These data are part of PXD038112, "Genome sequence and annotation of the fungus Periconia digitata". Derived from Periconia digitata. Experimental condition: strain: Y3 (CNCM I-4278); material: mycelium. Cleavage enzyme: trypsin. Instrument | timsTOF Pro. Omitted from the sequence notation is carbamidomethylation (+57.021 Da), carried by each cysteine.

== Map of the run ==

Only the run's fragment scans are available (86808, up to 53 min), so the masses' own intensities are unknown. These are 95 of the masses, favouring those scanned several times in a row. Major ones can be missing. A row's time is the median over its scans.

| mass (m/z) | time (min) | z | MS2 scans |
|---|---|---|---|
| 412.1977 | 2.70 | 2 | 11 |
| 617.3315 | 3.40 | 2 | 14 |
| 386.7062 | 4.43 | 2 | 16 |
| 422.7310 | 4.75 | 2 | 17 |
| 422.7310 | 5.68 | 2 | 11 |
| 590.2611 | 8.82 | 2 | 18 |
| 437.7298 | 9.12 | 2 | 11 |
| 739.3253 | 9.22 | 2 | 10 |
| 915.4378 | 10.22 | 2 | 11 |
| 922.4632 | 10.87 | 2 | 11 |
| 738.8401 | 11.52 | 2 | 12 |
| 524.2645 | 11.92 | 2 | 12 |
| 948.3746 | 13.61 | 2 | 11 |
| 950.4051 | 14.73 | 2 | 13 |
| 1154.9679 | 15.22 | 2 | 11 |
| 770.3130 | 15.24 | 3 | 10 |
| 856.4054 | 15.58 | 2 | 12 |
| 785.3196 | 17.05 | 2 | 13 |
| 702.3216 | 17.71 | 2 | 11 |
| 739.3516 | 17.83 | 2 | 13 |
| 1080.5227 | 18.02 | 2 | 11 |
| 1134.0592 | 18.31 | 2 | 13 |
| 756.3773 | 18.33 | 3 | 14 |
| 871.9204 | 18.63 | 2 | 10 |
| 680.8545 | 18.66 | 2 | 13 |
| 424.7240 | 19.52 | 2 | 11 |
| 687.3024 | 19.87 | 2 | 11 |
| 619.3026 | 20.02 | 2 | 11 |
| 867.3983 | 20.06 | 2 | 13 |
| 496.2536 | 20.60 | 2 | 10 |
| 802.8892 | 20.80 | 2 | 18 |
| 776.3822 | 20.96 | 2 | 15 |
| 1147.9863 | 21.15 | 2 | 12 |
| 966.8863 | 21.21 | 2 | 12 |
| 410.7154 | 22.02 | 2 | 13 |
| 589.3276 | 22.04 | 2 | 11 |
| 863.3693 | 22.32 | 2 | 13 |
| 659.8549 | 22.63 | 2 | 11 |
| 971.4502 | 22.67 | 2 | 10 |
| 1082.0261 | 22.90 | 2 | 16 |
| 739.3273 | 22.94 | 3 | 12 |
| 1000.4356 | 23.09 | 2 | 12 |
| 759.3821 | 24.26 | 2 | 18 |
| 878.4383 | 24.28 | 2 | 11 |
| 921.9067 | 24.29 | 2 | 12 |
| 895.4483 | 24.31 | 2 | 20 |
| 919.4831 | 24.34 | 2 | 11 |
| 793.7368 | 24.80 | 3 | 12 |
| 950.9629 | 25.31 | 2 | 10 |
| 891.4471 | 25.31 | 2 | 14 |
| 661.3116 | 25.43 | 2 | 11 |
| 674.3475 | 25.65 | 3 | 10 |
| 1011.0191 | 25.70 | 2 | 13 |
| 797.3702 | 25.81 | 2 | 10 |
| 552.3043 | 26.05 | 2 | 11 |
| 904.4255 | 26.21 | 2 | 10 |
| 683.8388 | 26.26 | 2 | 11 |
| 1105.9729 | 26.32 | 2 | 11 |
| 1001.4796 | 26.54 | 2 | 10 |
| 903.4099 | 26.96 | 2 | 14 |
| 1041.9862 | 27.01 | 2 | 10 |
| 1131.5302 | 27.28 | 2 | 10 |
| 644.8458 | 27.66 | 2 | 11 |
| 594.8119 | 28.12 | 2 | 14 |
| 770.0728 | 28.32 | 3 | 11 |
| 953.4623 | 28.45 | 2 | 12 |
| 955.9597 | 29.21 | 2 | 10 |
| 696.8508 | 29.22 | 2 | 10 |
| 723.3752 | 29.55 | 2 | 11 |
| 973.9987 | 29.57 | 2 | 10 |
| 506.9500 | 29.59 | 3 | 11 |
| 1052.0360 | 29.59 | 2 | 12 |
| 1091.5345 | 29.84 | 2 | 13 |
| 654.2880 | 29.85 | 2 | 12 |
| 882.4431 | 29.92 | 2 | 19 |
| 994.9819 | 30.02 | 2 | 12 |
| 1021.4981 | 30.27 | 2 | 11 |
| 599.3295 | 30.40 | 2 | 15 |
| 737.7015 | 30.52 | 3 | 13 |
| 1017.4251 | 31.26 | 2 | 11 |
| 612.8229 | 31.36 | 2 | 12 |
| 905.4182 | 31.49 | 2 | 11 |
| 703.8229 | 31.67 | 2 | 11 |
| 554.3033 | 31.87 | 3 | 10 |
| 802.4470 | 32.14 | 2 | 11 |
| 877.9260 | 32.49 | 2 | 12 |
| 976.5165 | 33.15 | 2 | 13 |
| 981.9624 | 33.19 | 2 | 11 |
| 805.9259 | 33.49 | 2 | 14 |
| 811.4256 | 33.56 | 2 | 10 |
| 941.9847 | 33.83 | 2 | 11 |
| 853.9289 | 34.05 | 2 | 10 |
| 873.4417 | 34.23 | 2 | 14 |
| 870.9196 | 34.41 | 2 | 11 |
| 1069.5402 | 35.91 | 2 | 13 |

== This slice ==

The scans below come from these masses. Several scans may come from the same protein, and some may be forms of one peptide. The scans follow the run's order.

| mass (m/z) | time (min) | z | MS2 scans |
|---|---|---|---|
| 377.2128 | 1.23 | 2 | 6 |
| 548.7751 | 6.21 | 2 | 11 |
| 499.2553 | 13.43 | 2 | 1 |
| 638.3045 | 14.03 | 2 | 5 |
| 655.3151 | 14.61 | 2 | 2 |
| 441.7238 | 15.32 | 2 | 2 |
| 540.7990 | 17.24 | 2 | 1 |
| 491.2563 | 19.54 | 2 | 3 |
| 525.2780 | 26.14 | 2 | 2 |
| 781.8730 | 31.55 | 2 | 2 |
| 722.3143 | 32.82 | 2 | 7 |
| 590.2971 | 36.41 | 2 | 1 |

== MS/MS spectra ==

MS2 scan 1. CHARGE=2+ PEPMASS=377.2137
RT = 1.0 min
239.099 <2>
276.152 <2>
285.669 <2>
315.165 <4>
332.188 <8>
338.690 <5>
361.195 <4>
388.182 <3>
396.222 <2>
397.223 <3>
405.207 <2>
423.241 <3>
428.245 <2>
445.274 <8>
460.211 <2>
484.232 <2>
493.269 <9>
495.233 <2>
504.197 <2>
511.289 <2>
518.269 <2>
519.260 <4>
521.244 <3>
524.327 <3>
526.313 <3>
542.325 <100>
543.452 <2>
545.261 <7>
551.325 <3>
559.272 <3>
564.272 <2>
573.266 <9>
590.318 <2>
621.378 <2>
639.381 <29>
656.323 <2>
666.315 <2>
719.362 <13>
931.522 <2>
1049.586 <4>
Peptide candidates:
1) NPPINAK (high, 99%)
From: ATP synthase subunit K, mitochondrial (PDIGIT_LOCUS10262, A0A9W4UMX0)
Identified fragments:
239.099 <2> ?
276.152 <2> ?
285.669 <2> ?
315.165 <4> y3-17
332.188 <8> y3
338.690 <5> ?
361.195 <4> ?
388.182 <3> ?
396.222 <2> int PINA
397.223 <3> ?
405.207 <2> b4-17
423.241 <3> ?
428.245 <2> y4-17
445.274 <8> y4
460.211 <2> ?
484.232 <2> ?
493.269 <9> ?
495.233 <2> ?
504.197 <2> ?
511.289 <2> ?
518.269 <2> b5-18
519.260 <4> b5-17
521.244 <3> ?
524.327 <3> ?
526.313 <3> ?
542.325 <100> y5
543.452 <2> ?
545.261 <7> ?
551.325 <3> ?
559.272 <3> ?
564.272 <2> ?
573.266 <9> ?
590.318 <2> ?
621.378 <2> ?
639.381 <29> y6
656.323 <2> ?
666.315 <2> ?
719.362 <13> ?
931.522 <2> ?
1049.586 <4> ?

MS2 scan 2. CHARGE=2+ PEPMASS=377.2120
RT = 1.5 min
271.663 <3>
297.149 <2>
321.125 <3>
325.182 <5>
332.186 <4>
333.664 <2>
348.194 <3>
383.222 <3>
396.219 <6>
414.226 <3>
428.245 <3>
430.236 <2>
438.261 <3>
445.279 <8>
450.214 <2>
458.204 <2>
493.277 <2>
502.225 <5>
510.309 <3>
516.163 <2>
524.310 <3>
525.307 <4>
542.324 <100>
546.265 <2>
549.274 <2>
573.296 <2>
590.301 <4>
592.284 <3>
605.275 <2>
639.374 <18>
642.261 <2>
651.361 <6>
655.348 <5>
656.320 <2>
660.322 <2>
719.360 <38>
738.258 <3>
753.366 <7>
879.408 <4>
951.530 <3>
The same precursor as scan 1 and at about the same time. Shared peaks include that scan's y4, y5 and y6.
Peptide candidates:
1) NPPINAK (fairly high, 95%)
From: ATP synthase subunit K, mitochondrial (PDIGIT_LOCUS10262, A0A9W4UMX0)
Identified fragments:
271.663 <3> ?
297.149 <2> ?
321.125 <3> ?
325.182 <5> ?
332.186 <4> ?
333.664 <2> ?
348.194 <3> ?
383.222 <3> ?
396.219 <6> ?
414.226 <3> ?
428.245 <3> y4-17
430.236 <2> ?
438.261 <3> ?
445.279 <8> y4
450.214 <2> ?
458.204 <2> ?
493.277 <2> int PPINA
502.225 <5> ?
510.309 <3> ?
516.163 <2> ?
524.310 <3> ?
525.307 <4> y5-17
542.324 <100> y5
546.265 <2> ?
549.274 <2> ?
573.296 <2> ?
590.301 <4> b6-17
592.284 <3> ?
605.275 <2> ?
639.374 <18> y6
642.261 <2> ?
651.361 <6> ?
655.348 <5> ?
656.320 <2> ?
660.322 <2> ?
719.360 <38> ?
738.258 <3> ?
753.366 <7> ?
879.408 <4> ?
951.530 <3> ?

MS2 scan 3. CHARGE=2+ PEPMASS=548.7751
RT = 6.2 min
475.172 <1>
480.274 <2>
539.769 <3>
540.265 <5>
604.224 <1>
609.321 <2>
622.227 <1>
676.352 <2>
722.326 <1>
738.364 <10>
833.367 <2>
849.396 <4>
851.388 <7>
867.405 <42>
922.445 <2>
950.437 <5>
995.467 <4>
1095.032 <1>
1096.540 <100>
Peptide candidates:
1) TKEEESFVK (high, 99%)
From: ATP synthase subunit K, mitochondrial (PDIGIT_LOCUS10262, A0A9W4UMX0)
Identified fragments:
475.172 <1> ?
480.274 <2> y4
539.769 <3> precursor-18(2+)
540.265 <5> precursor-17(2+)
604.224 <1> ?
609.321 <2> y5
622.227 <1> ?
676.352 <2> ?
722.326 <1> ?
738.364 <10> y6
833.367 <2> b7-18
849.396 <4> y7-18
851.388 <7> b7
867.405 <42> y7
922.445 <2> a8
950.437 <5> b8
995.467 <4> ?
1095.032 <1> ?
1096.540 <100> precursor

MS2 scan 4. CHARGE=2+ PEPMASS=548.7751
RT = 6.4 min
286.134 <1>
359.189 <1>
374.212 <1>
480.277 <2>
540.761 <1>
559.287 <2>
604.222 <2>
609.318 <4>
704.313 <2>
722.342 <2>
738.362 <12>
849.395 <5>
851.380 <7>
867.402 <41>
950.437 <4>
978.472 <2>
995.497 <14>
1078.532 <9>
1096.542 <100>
The same precursor as scan 3 and at about the same time. Shared peaks include scan 3's b8, y4, y5, y6 and y7.
Peptide candidates:
1) TKEEESFVK (high, 99%)
From: ATP synthase subunit K, mitochondrial (PDIGIT_LOCUS10262, A0A9W4UMX0)
Identified fragments:
286.134 <1> ?
359.189 <1> b3
374.212 <1> ?
480.277 <2> y4
540.761 <1> ?
559.287 <2> ?
604.222 <2> ?
609.318 <4> y5
704.313 <2> ?
722.342 <2> ?
738.362 <12> y6
849.395 <5> y7-18
851.380 <7> ?
867.402 <41> y7
950.437 <4> b8
978.472 <2> y8-17
995.497 <14> y8
1078.532 <9> ?
1096.542 <100> precursor

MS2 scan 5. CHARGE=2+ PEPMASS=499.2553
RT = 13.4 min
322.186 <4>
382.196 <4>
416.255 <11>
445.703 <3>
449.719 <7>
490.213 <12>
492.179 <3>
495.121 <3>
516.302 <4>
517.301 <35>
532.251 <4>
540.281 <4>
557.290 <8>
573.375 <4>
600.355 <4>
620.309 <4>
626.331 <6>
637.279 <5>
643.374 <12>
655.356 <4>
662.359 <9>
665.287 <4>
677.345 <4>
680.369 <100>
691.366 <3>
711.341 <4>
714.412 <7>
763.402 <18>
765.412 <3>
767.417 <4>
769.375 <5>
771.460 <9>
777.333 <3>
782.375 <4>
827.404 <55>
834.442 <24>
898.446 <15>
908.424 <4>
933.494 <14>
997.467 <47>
Peptide candidates:
1) VAM(+15.99)YTIAGR (high, 99%)
From: ATP synthase subunit K, mitochondrial (PDIGIT_LOCUS10262, A0A9W4UMX0)
Identified fragments:
322.186 <4> ?
382.196 <4> ?
416.255 <11> y4
445.703 <3> ?
449.719 <7> y8(2+)
490.213 <12> ?
492.179 <3> ?
495.121 <3> ?
516.302 <4> ?
517.301 <35> y5
532.251 <4> ?
540.281 <4> ?
557.290 <8> ?
573.375 <4> ?
600.355 <4> ?
620.309 <4> ?
626.331 <6> ?
637.279 <5> ?
643.374 <12> ?
655.356 <4> ?
662.359 <9> y6-18
665.287 <4> ?
677.345 <4> b6-18
680.369 <100> y6
691.366 <3> ?
711.341 <4> ?
714.412 <7> ?
763.402 <18> y7-64
765.412 <3> ?
767.417 <4> ?
769.375 <5> ?
771.460 <9> ?
777.333 <3> ?
782.375 <4> ?
827.404 <55> y7
834.442 <24> y8-64
898.446 <15> y8
908.424 <4> ?
933.494 <14> ?
997.467 <47> ?

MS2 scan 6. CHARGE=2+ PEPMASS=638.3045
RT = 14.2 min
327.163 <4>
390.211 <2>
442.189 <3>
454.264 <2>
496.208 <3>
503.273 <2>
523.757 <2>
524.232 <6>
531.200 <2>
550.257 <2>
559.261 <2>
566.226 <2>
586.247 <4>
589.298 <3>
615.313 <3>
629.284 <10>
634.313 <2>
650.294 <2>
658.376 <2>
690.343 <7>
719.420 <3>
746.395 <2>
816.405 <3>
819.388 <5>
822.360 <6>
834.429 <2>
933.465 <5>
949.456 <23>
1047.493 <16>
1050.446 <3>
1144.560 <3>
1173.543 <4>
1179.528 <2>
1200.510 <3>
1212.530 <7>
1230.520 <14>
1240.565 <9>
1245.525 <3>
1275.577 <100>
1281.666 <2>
Peptide candidates:
1) PMDIETAQNTR (fairly high, 90%)
From: Uncharacterized protein (PDIGIT_LOCUS6802, A0A9W4XJC3)
Identified fragments:
327.163 <4> ?
390.211 <2> ?
442.189 <3> ?
454.264 <2> ?
496.208 <3> ?
503.273 <2> ?
523.757 <2> ?
524.232 <6> ?
531.200 <2> ?
550.257 <2> ?
559.261 <2> ?
566.226 <2> ?
586.247 <4> b5
589.298 <3> y5
615.313 <3> ?
629.284 <10> precursor-18(2+)
634.313 <2> ?
650.294 <2> ?
658.376 <2> ?
690.343 <7> y6
719.420 <3> ?
746.395 <2> ?
816.405 <3> ?
819.388 <5> y7
822.360 <6> ?
834.429 <2> ?
933.465 <5> ?
949.456 <23> ?
1047.493 <16> y9
1050.446 <3> ?
1144.560 <3> ?
1173.543 <4> ?
1179.528 <2> ?
1200.510 <3> ?
1212.530 <7> ?
1230.520 <14> ?
1240.565 <9> ?
1245.525 <3> ?
1275.577 <100> precursor
1281.666 <2> ?

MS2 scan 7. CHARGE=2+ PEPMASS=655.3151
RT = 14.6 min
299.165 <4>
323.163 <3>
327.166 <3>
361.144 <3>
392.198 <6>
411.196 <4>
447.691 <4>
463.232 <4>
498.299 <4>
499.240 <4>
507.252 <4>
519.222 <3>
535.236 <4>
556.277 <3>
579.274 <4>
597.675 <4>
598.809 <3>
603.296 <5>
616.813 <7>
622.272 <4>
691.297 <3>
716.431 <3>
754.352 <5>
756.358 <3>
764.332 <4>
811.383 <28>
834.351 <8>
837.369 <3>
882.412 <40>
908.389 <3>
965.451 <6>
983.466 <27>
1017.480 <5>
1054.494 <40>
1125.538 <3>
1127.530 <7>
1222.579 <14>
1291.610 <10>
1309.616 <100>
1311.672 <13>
Peptide candidates:
1) SPAATAGYDSIEK (high, 99%)
From: Uncharacterized protein (PDIGIT_LOCUS6802, A0A9W4XJC3)
Identified fragments:
299.165 <4> ?
323.163 <3> ?
327.166 <3> b4
361.144 <3> ?
392.198 <6> ?
411.196 <4> ?
447.691 <4> ?
463.232 <4> ?
498.299 <4> ?
499.240 <4> b6
507.252 <4> ?
519.222 <3> ?
535.236 <4> ?
556.277 <3> b7
579.274 <4> ?
597.675 <4> ?
598.809 <3> ?
603.296 <5> y12-17(2+)
616.813 <7> ?
622.272 <4> ?
691.297 <3> ?
716.431 <3> ?
754.352 <5> y6
756.358 <3> ?
764.332 <4> ?
811.383 <28> y7
834.351 <8> b9
837.369 <3> ?
882.412 <40> y8
908.389 <3> ?
965.451 <6> y9-18
983.466 <27> y9
1017.480 <5> ?
1054.494 <40> y10
1125.538 <3> y11
1127.530 <7> ?
1222.579 <14> y12
1291.610 <10> ?
1309.616 <100> precursor
1311.672 <13> ?

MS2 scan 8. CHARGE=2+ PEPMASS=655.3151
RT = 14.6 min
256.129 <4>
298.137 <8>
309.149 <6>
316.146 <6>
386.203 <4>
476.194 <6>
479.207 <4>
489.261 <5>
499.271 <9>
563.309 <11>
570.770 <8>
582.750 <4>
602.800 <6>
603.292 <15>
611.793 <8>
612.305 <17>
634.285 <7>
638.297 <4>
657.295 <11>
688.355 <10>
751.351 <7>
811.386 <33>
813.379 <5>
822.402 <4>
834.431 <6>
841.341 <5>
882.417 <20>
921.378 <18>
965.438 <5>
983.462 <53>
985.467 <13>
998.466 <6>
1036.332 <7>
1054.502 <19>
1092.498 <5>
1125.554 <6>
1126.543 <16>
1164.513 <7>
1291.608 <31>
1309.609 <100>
The same precursor as scan 7 and at about the same time. The peaks in common include scan 7's y7, y8, y9, y10 and y11.
Peptide candidates:
1) SPAATAGYDSIEK (high, 99%)
From: Uncharacterized protein (PDIGIT_LOCUS6802, A0A9W4XJC3)
Identified fragments:
256.129 <4> b3
298.137 <8> ?
309.149 <6> ?
316.146 <6> ?
386.203 <4> ?
476.194 <6> ?
479.207 <4> ?
489.261 <5> ?
499.271 <9> ?
563.309 <11> ?
570.770 <8> ?
582.750 <4> ?
602.800 <6> y12-18(2+)
603.292 <15> y12-17(2+)
611.793 <8> y12(2+)
612.305 <17> ?
634.285 <7> ?
638.297 <4> ?
657.295 <11> ?
688.355 <10> ?
751.351 <7> ?
811.386 <33> y7
813.379 <5> ?
822.402 <4> ?
834.431 <6> ?
841.341 <5> ?
882.417 <20> y8
921.378 <18> b10
965.438 <5> ?
983.462 <53> y9
985.467 <13> ?
998.466 <6> ?
1036.332 <7> ?
1054.502 <19> y10
1092.498 <5> ?
1125.554 <6> y11
1126.543 <16> ?
1164.513 <7> ?
1291.608 <31> ?
1309.609 <100> ?

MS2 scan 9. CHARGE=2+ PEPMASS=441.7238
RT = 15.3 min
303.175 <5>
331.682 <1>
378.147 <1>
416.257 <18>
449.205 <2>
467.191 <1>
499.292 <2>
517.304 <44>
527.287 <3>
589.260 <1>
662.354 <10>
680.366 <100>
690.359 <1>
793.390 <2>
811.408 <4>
Against scan 5, this peptide measures about 115.06 Da lighter. Shared peaks include that scan's y4, y5 and y6.
Peptide candidates:
1) AMYTIAGR (high, 99%)
From: ATP synthase subunit K, mitochondrial (PDIGIT_LOCUS10262, A0A9W4UMX0)
Identified fragments:
303.175 <5> y3
331.682 <1> y6-18(2+)
378.147 <1> ?
416.257 <18> y4
449.205 <2> ?
467.191 <1> b4
499.292 <2> y5-18
517.304 <44> y5
527.287 <3> ?
589.260 <1> ?
662.354 <10> y6-18
680.366 <100> y6
690.359 <1> ?
793.390 <2> y7-18
811.408 <4> y7

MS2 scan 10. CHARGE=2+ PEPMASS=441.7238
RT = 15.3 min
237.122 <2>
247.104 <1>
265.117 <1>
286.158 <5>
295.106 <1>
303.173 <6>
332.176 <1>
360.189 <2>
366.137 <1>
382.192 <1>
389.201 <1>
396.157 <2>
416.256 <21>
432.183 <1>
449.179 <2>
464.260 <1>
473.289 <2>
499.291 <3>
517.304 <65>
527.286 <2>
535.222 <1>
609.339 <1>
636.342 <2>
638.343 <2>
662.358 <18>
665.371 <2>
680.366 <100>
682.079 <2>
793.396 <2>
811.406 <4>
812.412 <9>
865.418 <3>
The same precursor as scan 9 and at about the same time. Shared peaks include that scan's y3, y4, y5, y6 and y7.
Peptide candidates:
1) AMYTIAGR (high, 99%)
From: ATP synthase subunit K, mitochondrial (PDIGIT_LOCUS10262, A0A9W4UMX0)
Identified fragments:
237.122 <2> int YT-28
247.104 <1> int YT-18
265.117 <1> int YT
286.158 <5> ?
295.106 <1> int MY
303.173 <6> y3
332.176 <1> y6-17(2+)
360.189 <2> ?
366.137 <1> ?
382.192 <1> ?
389.201 <1> ?
396.157 <2> int MYT
416.256 <21> y4
432.183 <1> ?
449.179 <2> b4-18
464.260 <1> ?
473.289 <2> ?
499.291 <3> y5-18
517.304 <65> y5
527.286 <2> ?
535.222 <1> ?
609.339 <1> ?
636.342 <2> ?
638.343 <2> ?
662.358 <18> y6-18
665.371 <2> ?
680.366 <100> y6
682.079 <2> ?
793.396 <2> y7-18
811.406 <4> y7
812.412 <9> ?
865.418 <3> ?

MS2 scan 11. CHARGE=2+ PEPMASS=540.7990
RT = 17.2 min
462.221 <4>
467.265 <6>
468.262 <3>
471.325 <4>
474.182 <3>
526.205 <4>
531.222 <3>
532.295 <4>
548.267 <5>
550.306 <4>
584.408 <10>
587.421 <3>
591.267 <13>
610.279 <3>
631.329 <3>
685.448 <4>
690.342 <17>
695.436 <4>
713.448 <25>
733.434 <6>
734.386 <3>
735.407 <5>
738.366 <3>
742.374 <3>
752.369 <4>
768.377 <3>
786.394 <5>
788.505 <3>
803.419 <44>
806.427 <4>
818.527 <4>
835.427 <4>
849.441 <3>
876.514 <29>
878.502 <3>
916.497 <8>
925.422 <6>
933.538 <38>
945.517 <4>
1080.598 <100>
Peptide candidates: no reliable match

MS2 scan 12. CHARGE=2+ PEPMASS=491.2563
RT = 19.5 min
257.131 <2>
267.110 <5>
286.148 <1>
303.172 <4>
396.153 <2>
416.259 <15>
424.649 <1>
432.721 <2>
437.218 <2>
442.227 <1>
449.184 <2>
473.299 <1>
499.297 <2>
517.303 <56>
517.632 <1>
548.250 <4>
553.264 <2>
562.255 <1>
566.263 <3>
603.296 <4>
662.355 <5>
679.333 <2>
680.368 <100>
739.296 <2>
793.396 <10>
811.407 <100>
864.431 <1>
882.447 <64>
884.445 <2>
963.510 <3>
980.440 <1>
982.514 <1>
Against scan 5, this peptide measures about 16.00 Da lighter. Shared peaks include scan 5's y4, y5 and y6. Shifted by that mass: scan 5's y7 to 811.407, y8 to 882.447.
Peptide candidates:
1) VAMYTIAGR (high, 99%)
From: ATP synthase subunit K, mitochondrial (PDIGIT_LOCUS10262, A0A9W4UMX0)
Identified fragments:
257.131 <2> ?
267.110 <5> ?
286.148 <1> y3-17
303.172 <4> y3
396.153 <2> int MYT
416.259 <15> y4
424.649 <1> ?
432.721 <2> y8-18(2+)
437.218 <2> ?
442.227 <1> ?
449.184 <2> ?
473.299 <1> ?
499.297 <2> y5-18
517.303 <56> y5
517.632 <1> ?
548.250 <4> b5-18
553.264 <2> ?
562.255 <1> ?
566.263 <3> b5
603.296 <4> ?
662.355 <5> y6-18
679.333 <2> b6
680.368 <100> y6
739.296 <2> ?
793.396 <10> y7-18
811.407 <100> y7
864.431 <1> y8-18
882.447 <64> y8
884.445 <2> ?
963.510 <3> ?
980.440 <1> ?
982.514 <1> ?

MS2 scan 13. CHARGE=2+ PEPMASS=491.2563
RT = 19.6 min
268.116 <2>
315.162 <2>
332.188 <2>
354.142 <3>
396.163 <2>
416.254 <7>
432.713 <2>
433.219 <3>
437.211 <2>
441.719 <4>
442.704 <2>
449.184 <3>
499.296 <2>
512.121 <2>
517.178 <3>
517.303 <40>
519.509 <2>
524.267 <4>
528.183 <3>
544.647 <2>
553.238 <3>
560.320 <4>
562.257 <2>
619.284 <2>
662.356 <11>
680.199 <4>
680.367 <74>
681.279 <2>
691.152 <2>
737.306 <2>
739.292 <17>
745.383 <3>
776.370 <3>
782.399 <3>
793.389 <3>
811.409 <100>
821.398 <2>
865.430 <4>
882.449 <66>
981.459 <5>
Same precursor as scan 12 and at about the same time. The peaks in common include that scan's y4, y5, y6, y7 and y8.
Peptide candidates:
1) VAMYTIAGR (high, 99%)
From: ATP synthase subunit K, mitochondrial (PDIGIT_LOCUS10262, A0A9W4UMX0)
Identified fragments:
268.116 <2> ?
315.162 <2> ?
332.188 <2> ?
354.142 <3> ?
396.163 <2> ?
416.254 <7> y4
432.713 <2> y8-18(2+)
433.219 <3> y8-17(2+)
437.211 <2> ?
441.719 <4> y8(2+)
442.704 <2> ?
449.184 <3> ?
499.296 <2> y5-18
512.121 <2> ?
517.178 <3> ?
517.303 <40> y5
519.509 <2> ?
524.267 <4> ?
528.183 <3> ?
544.647 <2> ?
553.238 <3> ?
560.320 <4> ?
562.257 <2> ?
619.284 <2> ?
662.356 <11> y6-18
680.199 <4> ?
680.367 <74> y6
681.279 <2> ?
691.152 <2> ?
737.306 <2> ?
739.292 <17> ?
745.383 <3> ?
776.370 <3> ?
782.399 <3> ?
793.389 <3> y7-18
811.409 <100> y7
821.398 <2> ?
865.430 <4> y8-17
882.449 <66> y8
981.459 <5> ?

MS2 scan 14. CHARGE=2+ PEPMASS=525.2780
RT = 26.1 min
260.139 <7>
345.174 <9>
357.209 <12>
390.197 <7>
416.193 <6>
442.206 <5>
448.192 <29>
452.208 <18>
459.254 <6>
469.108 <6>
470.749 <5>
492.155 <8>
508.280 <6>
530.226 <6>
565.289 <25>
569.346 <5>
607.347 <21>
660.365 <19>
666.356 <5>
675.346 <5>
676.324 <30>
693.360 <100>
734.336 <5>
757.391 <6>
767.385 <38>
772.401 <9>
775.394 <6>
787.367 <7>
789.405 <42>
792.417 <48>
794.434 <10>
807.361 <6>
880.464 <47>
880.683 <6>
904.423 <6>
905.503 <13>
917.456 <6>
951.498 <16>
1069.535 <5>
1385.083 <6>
Peptide candidates:
1) GSLVQGFDVK (high, 98%)
From: Uncharacterized protein (PDIGIT_LOCUS6802, A0A9W4XJC3)
Identified fragments:
260.139 <7> ?
345.174 <9> ?
357.209 <12> b4
390.197 <7> ?
416.193 <6> ?
442.206 <5> ?
448.192 <29> ?
452.208 <18> ?
459.254 <6> ?
469.108 <6> ?
470.749 <5> ?
492.155 <8> ?
508.280 <6> y4
530.226 <6> ?
565.289 <25> y5
569.346 <5> ?
607.347 <21> ?
660.365 <19> ?
666.356 <5> ?
675.346 <5> y6-18
676.324 <30> y6-17
693.360 <100> y6
734.336 <5> ?
757.391 <6> ?
767.385 <38> ?
772.401 <9> ?
775.394 <6> y7-17
787.367 <7> b8-17
789.405 <42> ?
792.417 <48> y7
794.434 <10> ?
807.361 <6> ?
880.464 <47> ?
880.683 <6> ?
904.423 <6> ?
905.503 <13> y8
917.456 <6> ?
951.498 <16> ?
1069.535 <5> ?
1385.083 <6> ?

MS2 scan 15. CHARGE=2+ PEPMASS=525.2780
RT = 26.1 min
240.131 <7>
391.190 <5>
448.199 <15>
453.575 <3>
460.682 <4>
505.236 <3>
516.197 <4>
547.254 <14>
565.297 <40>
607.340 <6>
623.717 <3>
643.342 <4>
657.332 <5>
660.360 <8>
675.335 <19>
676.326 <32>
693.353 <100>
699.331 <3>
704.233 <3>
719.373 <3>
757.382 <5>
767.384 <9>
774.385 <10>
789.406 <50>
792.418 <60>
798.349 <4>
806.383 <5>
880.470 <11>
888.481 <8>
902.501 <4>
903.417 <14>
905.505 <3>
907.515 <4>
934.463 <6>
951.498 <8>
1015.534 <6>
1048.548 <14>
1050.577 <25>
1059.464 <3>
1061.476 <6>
The same precursor as scan 14 and at about the same time. The peaks in common include that scan's y5, y6, y7 and y8.
Peptide candidates:
1) GSLVQGFDVK (fairly high, 90%)
From: Uncharacterized protein (PDIGIT_LOCUS6802, A0A9W4XJC3)
Identified fragments:
240.131 <7> b3-18
391.190 <5> ?
448.199 <15> ?
453.575 <3> ?
460.682 <4> ?
505.236 <3> ?
516.197 <4> ?
547.254 <14> ?
565.297 <40> y5
607.340 <6> ?
623.717 <3> ?
643.342 <4> ?
657.332 <5> ?
660.360 <8> ?
675.335 <19> y6-18
676.326 <32> y6-17
693.353 <100> y6
699.331 <3> ?
704.233 <3> ?
719.373 <3> ?
757.382 <5> ?
767.384 <9> ?
774.385 <10> ?
789.406 <50> ?
792.418 <60> y7
798.349 <4> ?
806.383 <5> ?
880.470 <11> ?
888.481 <8> y8-17
902.501 <4> ?
903.417 <14> ?
905.505 <3> y8
907.515 <4> ?
934.463 <6> ?
951.498 <8> ?
1015.534 <6> ?
1048.548 <14> ?
1050.577 <25> ?
1059.464 <3> ?
1061.476 <6> ?

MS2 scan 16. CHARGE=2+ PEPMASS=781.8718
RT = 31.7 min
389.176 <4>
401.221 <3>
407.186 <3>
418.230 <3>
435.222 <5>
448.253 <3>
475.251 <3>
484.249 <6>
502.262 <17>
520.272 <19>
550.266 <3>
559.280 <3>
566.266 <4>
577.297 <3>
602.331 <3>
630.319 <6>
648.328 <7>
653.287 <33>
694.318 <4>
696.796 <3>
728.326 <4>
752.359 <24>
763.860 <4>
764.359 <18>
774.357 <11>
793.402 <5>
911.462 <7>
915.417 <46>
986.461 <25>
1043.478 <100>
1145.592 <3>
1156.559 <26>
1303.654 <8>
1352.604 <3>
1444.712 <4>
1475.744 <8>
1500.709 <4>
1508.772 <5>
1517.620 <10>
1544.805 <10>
Peptide candidates:
1) GTTFLGAYVSMSGGSK (high, 99%)
From: ATP synthase subunit K, mitochondrial (PDIGIT_LOCUS10262, A0A9W4UMX0)
Identified fragments:
389.176 <4> b4-18
401.221 <3> ?
407.186 <3> b4
418.230 <3> ?
435.222 <5> y5
448.253 <3> ?
475.251 <3> ?
484.249 <6> ?
502.262 <17> b5-18
520.272 <19> b5
550.266 <3> ?
559.280 <3> b6-18
566.266 <4> y6
577.297 <3> b6
602.331 <3> ?
630.319 <6> b7-18
648.328 <7> b7
653.287 <33> y7
694.318 <4> y14-17(2+)
696.796 <3> ?
728.326 <4> ?
752.359 <24> y8
763.860 <4> ?
764.359 <18> ?
774.357 <11> ?
793.402 <5> b8-18
911.462 <7> ?
915.417 <46> y9
986.461 <25> y10
1043.478 <100> y11
1145.592 <3> ?
1156.559 <26> y12
1303.654 <8> y13
1352.604 <3> ?
1444.712 <4> ?
1475.744 <8> ?
1500.709 <4> ?
1508.772 <5> ?
1517.620 <10> ?
1544.805 <10> ?

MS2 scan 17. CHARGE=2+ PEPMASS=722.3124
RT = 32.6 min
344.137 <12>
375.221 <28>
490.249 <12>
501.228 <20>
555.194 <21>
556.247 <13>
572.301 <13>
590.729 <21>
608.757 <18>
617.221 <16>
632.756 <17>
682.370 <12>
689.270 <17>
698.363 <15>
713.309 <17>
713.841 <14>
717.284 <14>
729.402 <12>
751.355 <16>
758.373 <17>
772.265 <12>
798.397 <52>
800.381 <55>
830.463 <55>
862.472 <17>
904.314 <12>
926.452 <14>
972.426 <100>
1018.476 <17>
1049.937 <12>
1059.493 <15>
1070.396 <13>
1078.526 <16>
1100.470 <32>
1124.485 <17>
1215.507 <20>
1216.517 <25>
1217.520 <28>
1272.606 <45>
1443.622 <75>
Peptide candidates:
1) DLDQGDYFDLDK (high, 99%)
From: Choline kinase N-terminal domain-containing protein (PDIGIT_LOCUS9579, A0A9W4UK36)
Identified fragments:
344.137 <12> ?
375.221 <28> y3
490.249 <12> y4
501.228 <20> ?
555.194 <21> ?
556.247 <13> ?
572.301 <13> ?
590.729 <21> ?
608.757 <18> ?
617.221 <16> ?
632.756 <17> ?
682.370 <12> ?
689.270 <17> ?
698.363 <15> ?
713.309 <17> precursor-18(2+)
713.841 <14> ?
717.284 <14> ?
729.402 <12> ?
751.355 <16> ?
758.373 <17> ?
772.265 <12> ?
798.397 <52> ?
800.381 <55> y6
830.463 <55> ?
862.472 <17> ?
904.314 <12> ?
926.452 <14> ?
972.426 <100> y8
1018.476 <17> ?
1049.937 <12> ?
1059.493 <15> ?
1070.396 <13> ?
1078.526 <16> ?
1100.470 <32> y9
1124.485 <17> ?
1215.507 <20> y10
1216.517 <25> y10 isotope
1217.520 <28> y10 2nd isotope
1272.606 <45> ?
1443.622 <75> precursor

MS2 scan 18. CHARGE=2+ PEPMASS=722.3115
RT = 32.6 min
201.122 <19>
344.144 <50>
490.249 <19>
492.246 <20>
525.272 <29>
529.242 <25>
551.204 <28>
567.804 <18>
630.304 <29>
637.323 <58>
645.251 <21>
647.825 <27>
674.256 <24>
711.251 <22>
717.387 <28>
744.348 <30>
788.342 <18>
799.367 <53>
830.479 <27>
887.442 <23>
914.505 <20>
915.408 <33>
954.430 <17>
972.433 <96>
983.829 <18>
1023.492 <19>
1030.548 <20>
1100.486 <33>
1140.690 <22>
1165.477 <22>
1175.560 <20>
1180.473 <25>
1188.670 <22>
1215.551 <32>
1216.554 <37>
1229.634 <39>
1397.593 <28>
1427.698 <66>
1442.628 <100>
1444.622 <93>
The same precursor as scan 17 and at about the same time. The peaks in common include scan 17's y4, y8 and y9.
Peptide candidates:
1) DLDQGDYFDLDK (fairly high, 90%)
From: Choline kinase N-terminal domain-containing protein (PDIGIT_LOCUS9579, A0A9W4UK36)
Identified fragments:
201.122 <19> a2
344.144 <50> b3
490.249 <19> y4
492.246 <20> ?
525.272 <29> ?
529.242 <25> ?
551.204 <28> ?
567.804 <18> ?
630.304 <29> ?
637.323 <58> y5
645.251 <21> ?
647.825 <27> ?
674.256 <24> ?
711.251 <22> ?
717.387 <28> ?
744.348 <30> ?
788.342 <18> ?
799.367 <53> ?
830.479 <27> ?
887.442 <23> ?
914.505 <20> ?
915.408 <33> y7
954.430 <17> ?
972.433 <96> y8
983.829 <18> ?
1023.492 <19> ?
1030.548 <20> ?
1100.486 <33> y9
1140.690 <22> ?
1165.477 <22> ?
1175.560 <20> ?
1180.473 <25> ?
1188.670 <22> ?
1215.551 <32> ?
1216.554 <37> ?
1229.634 <39> ?
1397.593 <28> ?
1427.698 <66> ?
1442.628 <100> ?
1444.622 <93> ?

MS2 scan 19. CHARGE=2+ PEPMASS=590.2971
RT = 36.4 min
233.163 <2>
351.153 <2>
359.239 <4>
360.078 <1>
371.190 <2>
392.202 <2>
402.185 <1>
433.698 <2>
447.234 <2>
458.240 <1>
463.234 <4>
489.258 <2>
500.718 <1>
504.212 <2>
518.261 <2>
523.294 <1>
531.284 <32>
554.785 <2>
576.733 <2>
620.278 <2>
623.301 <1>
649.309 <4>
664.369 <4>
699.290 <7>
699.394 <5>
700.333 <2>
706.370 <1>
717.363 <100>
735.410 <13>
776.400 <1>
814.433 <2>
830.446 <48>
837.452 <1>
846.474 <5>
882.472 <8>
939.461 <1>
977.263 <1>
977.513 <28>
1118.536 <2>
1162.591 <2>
Peptide candidates:
1) AMFLWGDAIR (high, 99%)
From: Choline kinase N-terminal domain-containing protein (PDIGIT_LOCUS9579, A0A9W4UK36)
Identified fragments:
233.163 <2> ?
351.153 <2> ?
359.239 <4> y3
360.078 <1> ?
371.190 <2> ?
392.202 <2> ?
402.185 <1> ?
433.698 <2> ?
447.234 <2> int FLW
458.240 <1> ?
463.234 <4> b4
489.258 <2> y8(2+)
500.718 <1> ?
504.212 <2> ?
518.261 <2> ?
523.294 <1> ?
531.284 <32> y5
554.785 <2> y9(2+)
576.733 <2> ?
620.278 <2> ?
623.301 <1> ?
649.309 <4> b5
664.369 <4> ?
699.290 <7> ?
699.394 <5> ?
700.333 <2> y6-17
706.370 <1> ?
717.363 <100> y6
735.410 <13> ?
776.400 <1> ?
814.433 <2> ?
830.446 <48> y7
837.452 <1> ?
846.474 <5> ?
882.472 <8> ?
939.461 <1> ?
977.263 <1> ?
977.513 <28> y8
1118.536 <2> ?
1162.591 <2> ?

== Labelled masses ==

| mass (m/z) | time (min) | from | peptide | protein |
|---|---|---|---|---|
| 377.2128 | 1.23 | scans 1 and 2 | NPPINAK | ATP synthase subunit K, mitochondrial (A0A9W4UMX0) |
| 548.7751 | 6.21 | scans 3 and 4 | TKEEESFVK | ATP synthase subunit K, mitochondrial (A0A9W4UMX0) |
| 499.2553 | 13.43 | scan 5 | VAM(+15.99)YTIAGR | ATP synthase subunit K, mitochondrial (A0A9W4UMX0) |
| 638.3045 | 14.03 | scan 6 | PMDIETAQNTR | Uncharacterized protein (A0A9W4XJC3) |
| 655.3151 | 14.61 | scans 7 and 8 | SPAATAGYDSIEK | Uncharacterized protein (A0A9W4XJC3) |
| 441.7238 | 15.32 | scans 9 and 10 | AMYTIAGR | ATP synthase subunit K, mitochondrial (A0A9W4UMX0) |
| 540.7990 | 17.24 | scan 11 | unassigned | - |
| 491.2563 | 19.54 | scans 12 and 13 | VAMYTIAGR | ATP synthase subunit K, mitochondrial (A0A9W4UMX0) |
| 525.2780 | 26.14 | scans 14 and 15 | GSLVQGFDVK | Uncharacterized protein (A0A9W4XJC3) |
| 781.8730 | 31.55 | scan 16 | GTTFLGAYVSMSGGSK | ATP synthase subunit K, mitochondrial (A0A9W4UMX0) |
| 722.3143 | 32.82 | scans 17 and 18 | DLDQGDYFDLDK | Choline kinase N-terminal domain-containing protein (A0A9W4UK36) |
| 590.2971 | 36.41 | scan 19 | AMFLWGDAIR | Choline kinase N-terminal domain-containing protein (A0A9W4UK36) |

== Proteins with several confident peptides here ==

- Scans 1, 2, 3, 4, 5, 9, 10, 12, 13 and 16: 5 peptides of ATP synthase subunit K, mitochondrial (PDIGIT_LOCUS10262, A0A9W4UMX0). These scans cover residues 2-10, 23-38 and 43-58 of its 70 residues.
- Scans 6, 7, 8, 14 and 15: 3 peptides of Uncharacterized protein (PDIGIT_LOCUS6802, A0A9W4XJC3). These scans cover residues 319-329, 487-499 and 559-568 of its 585 residues.
- Scans 17, 18 and 19: 2 peptides of Choline kinase N-terminal domain-containing protein (PDIGIT_LOCUS9579, A0A9W4UK36). These scans cover residues 54-65 and 782-791 of its 813 residues.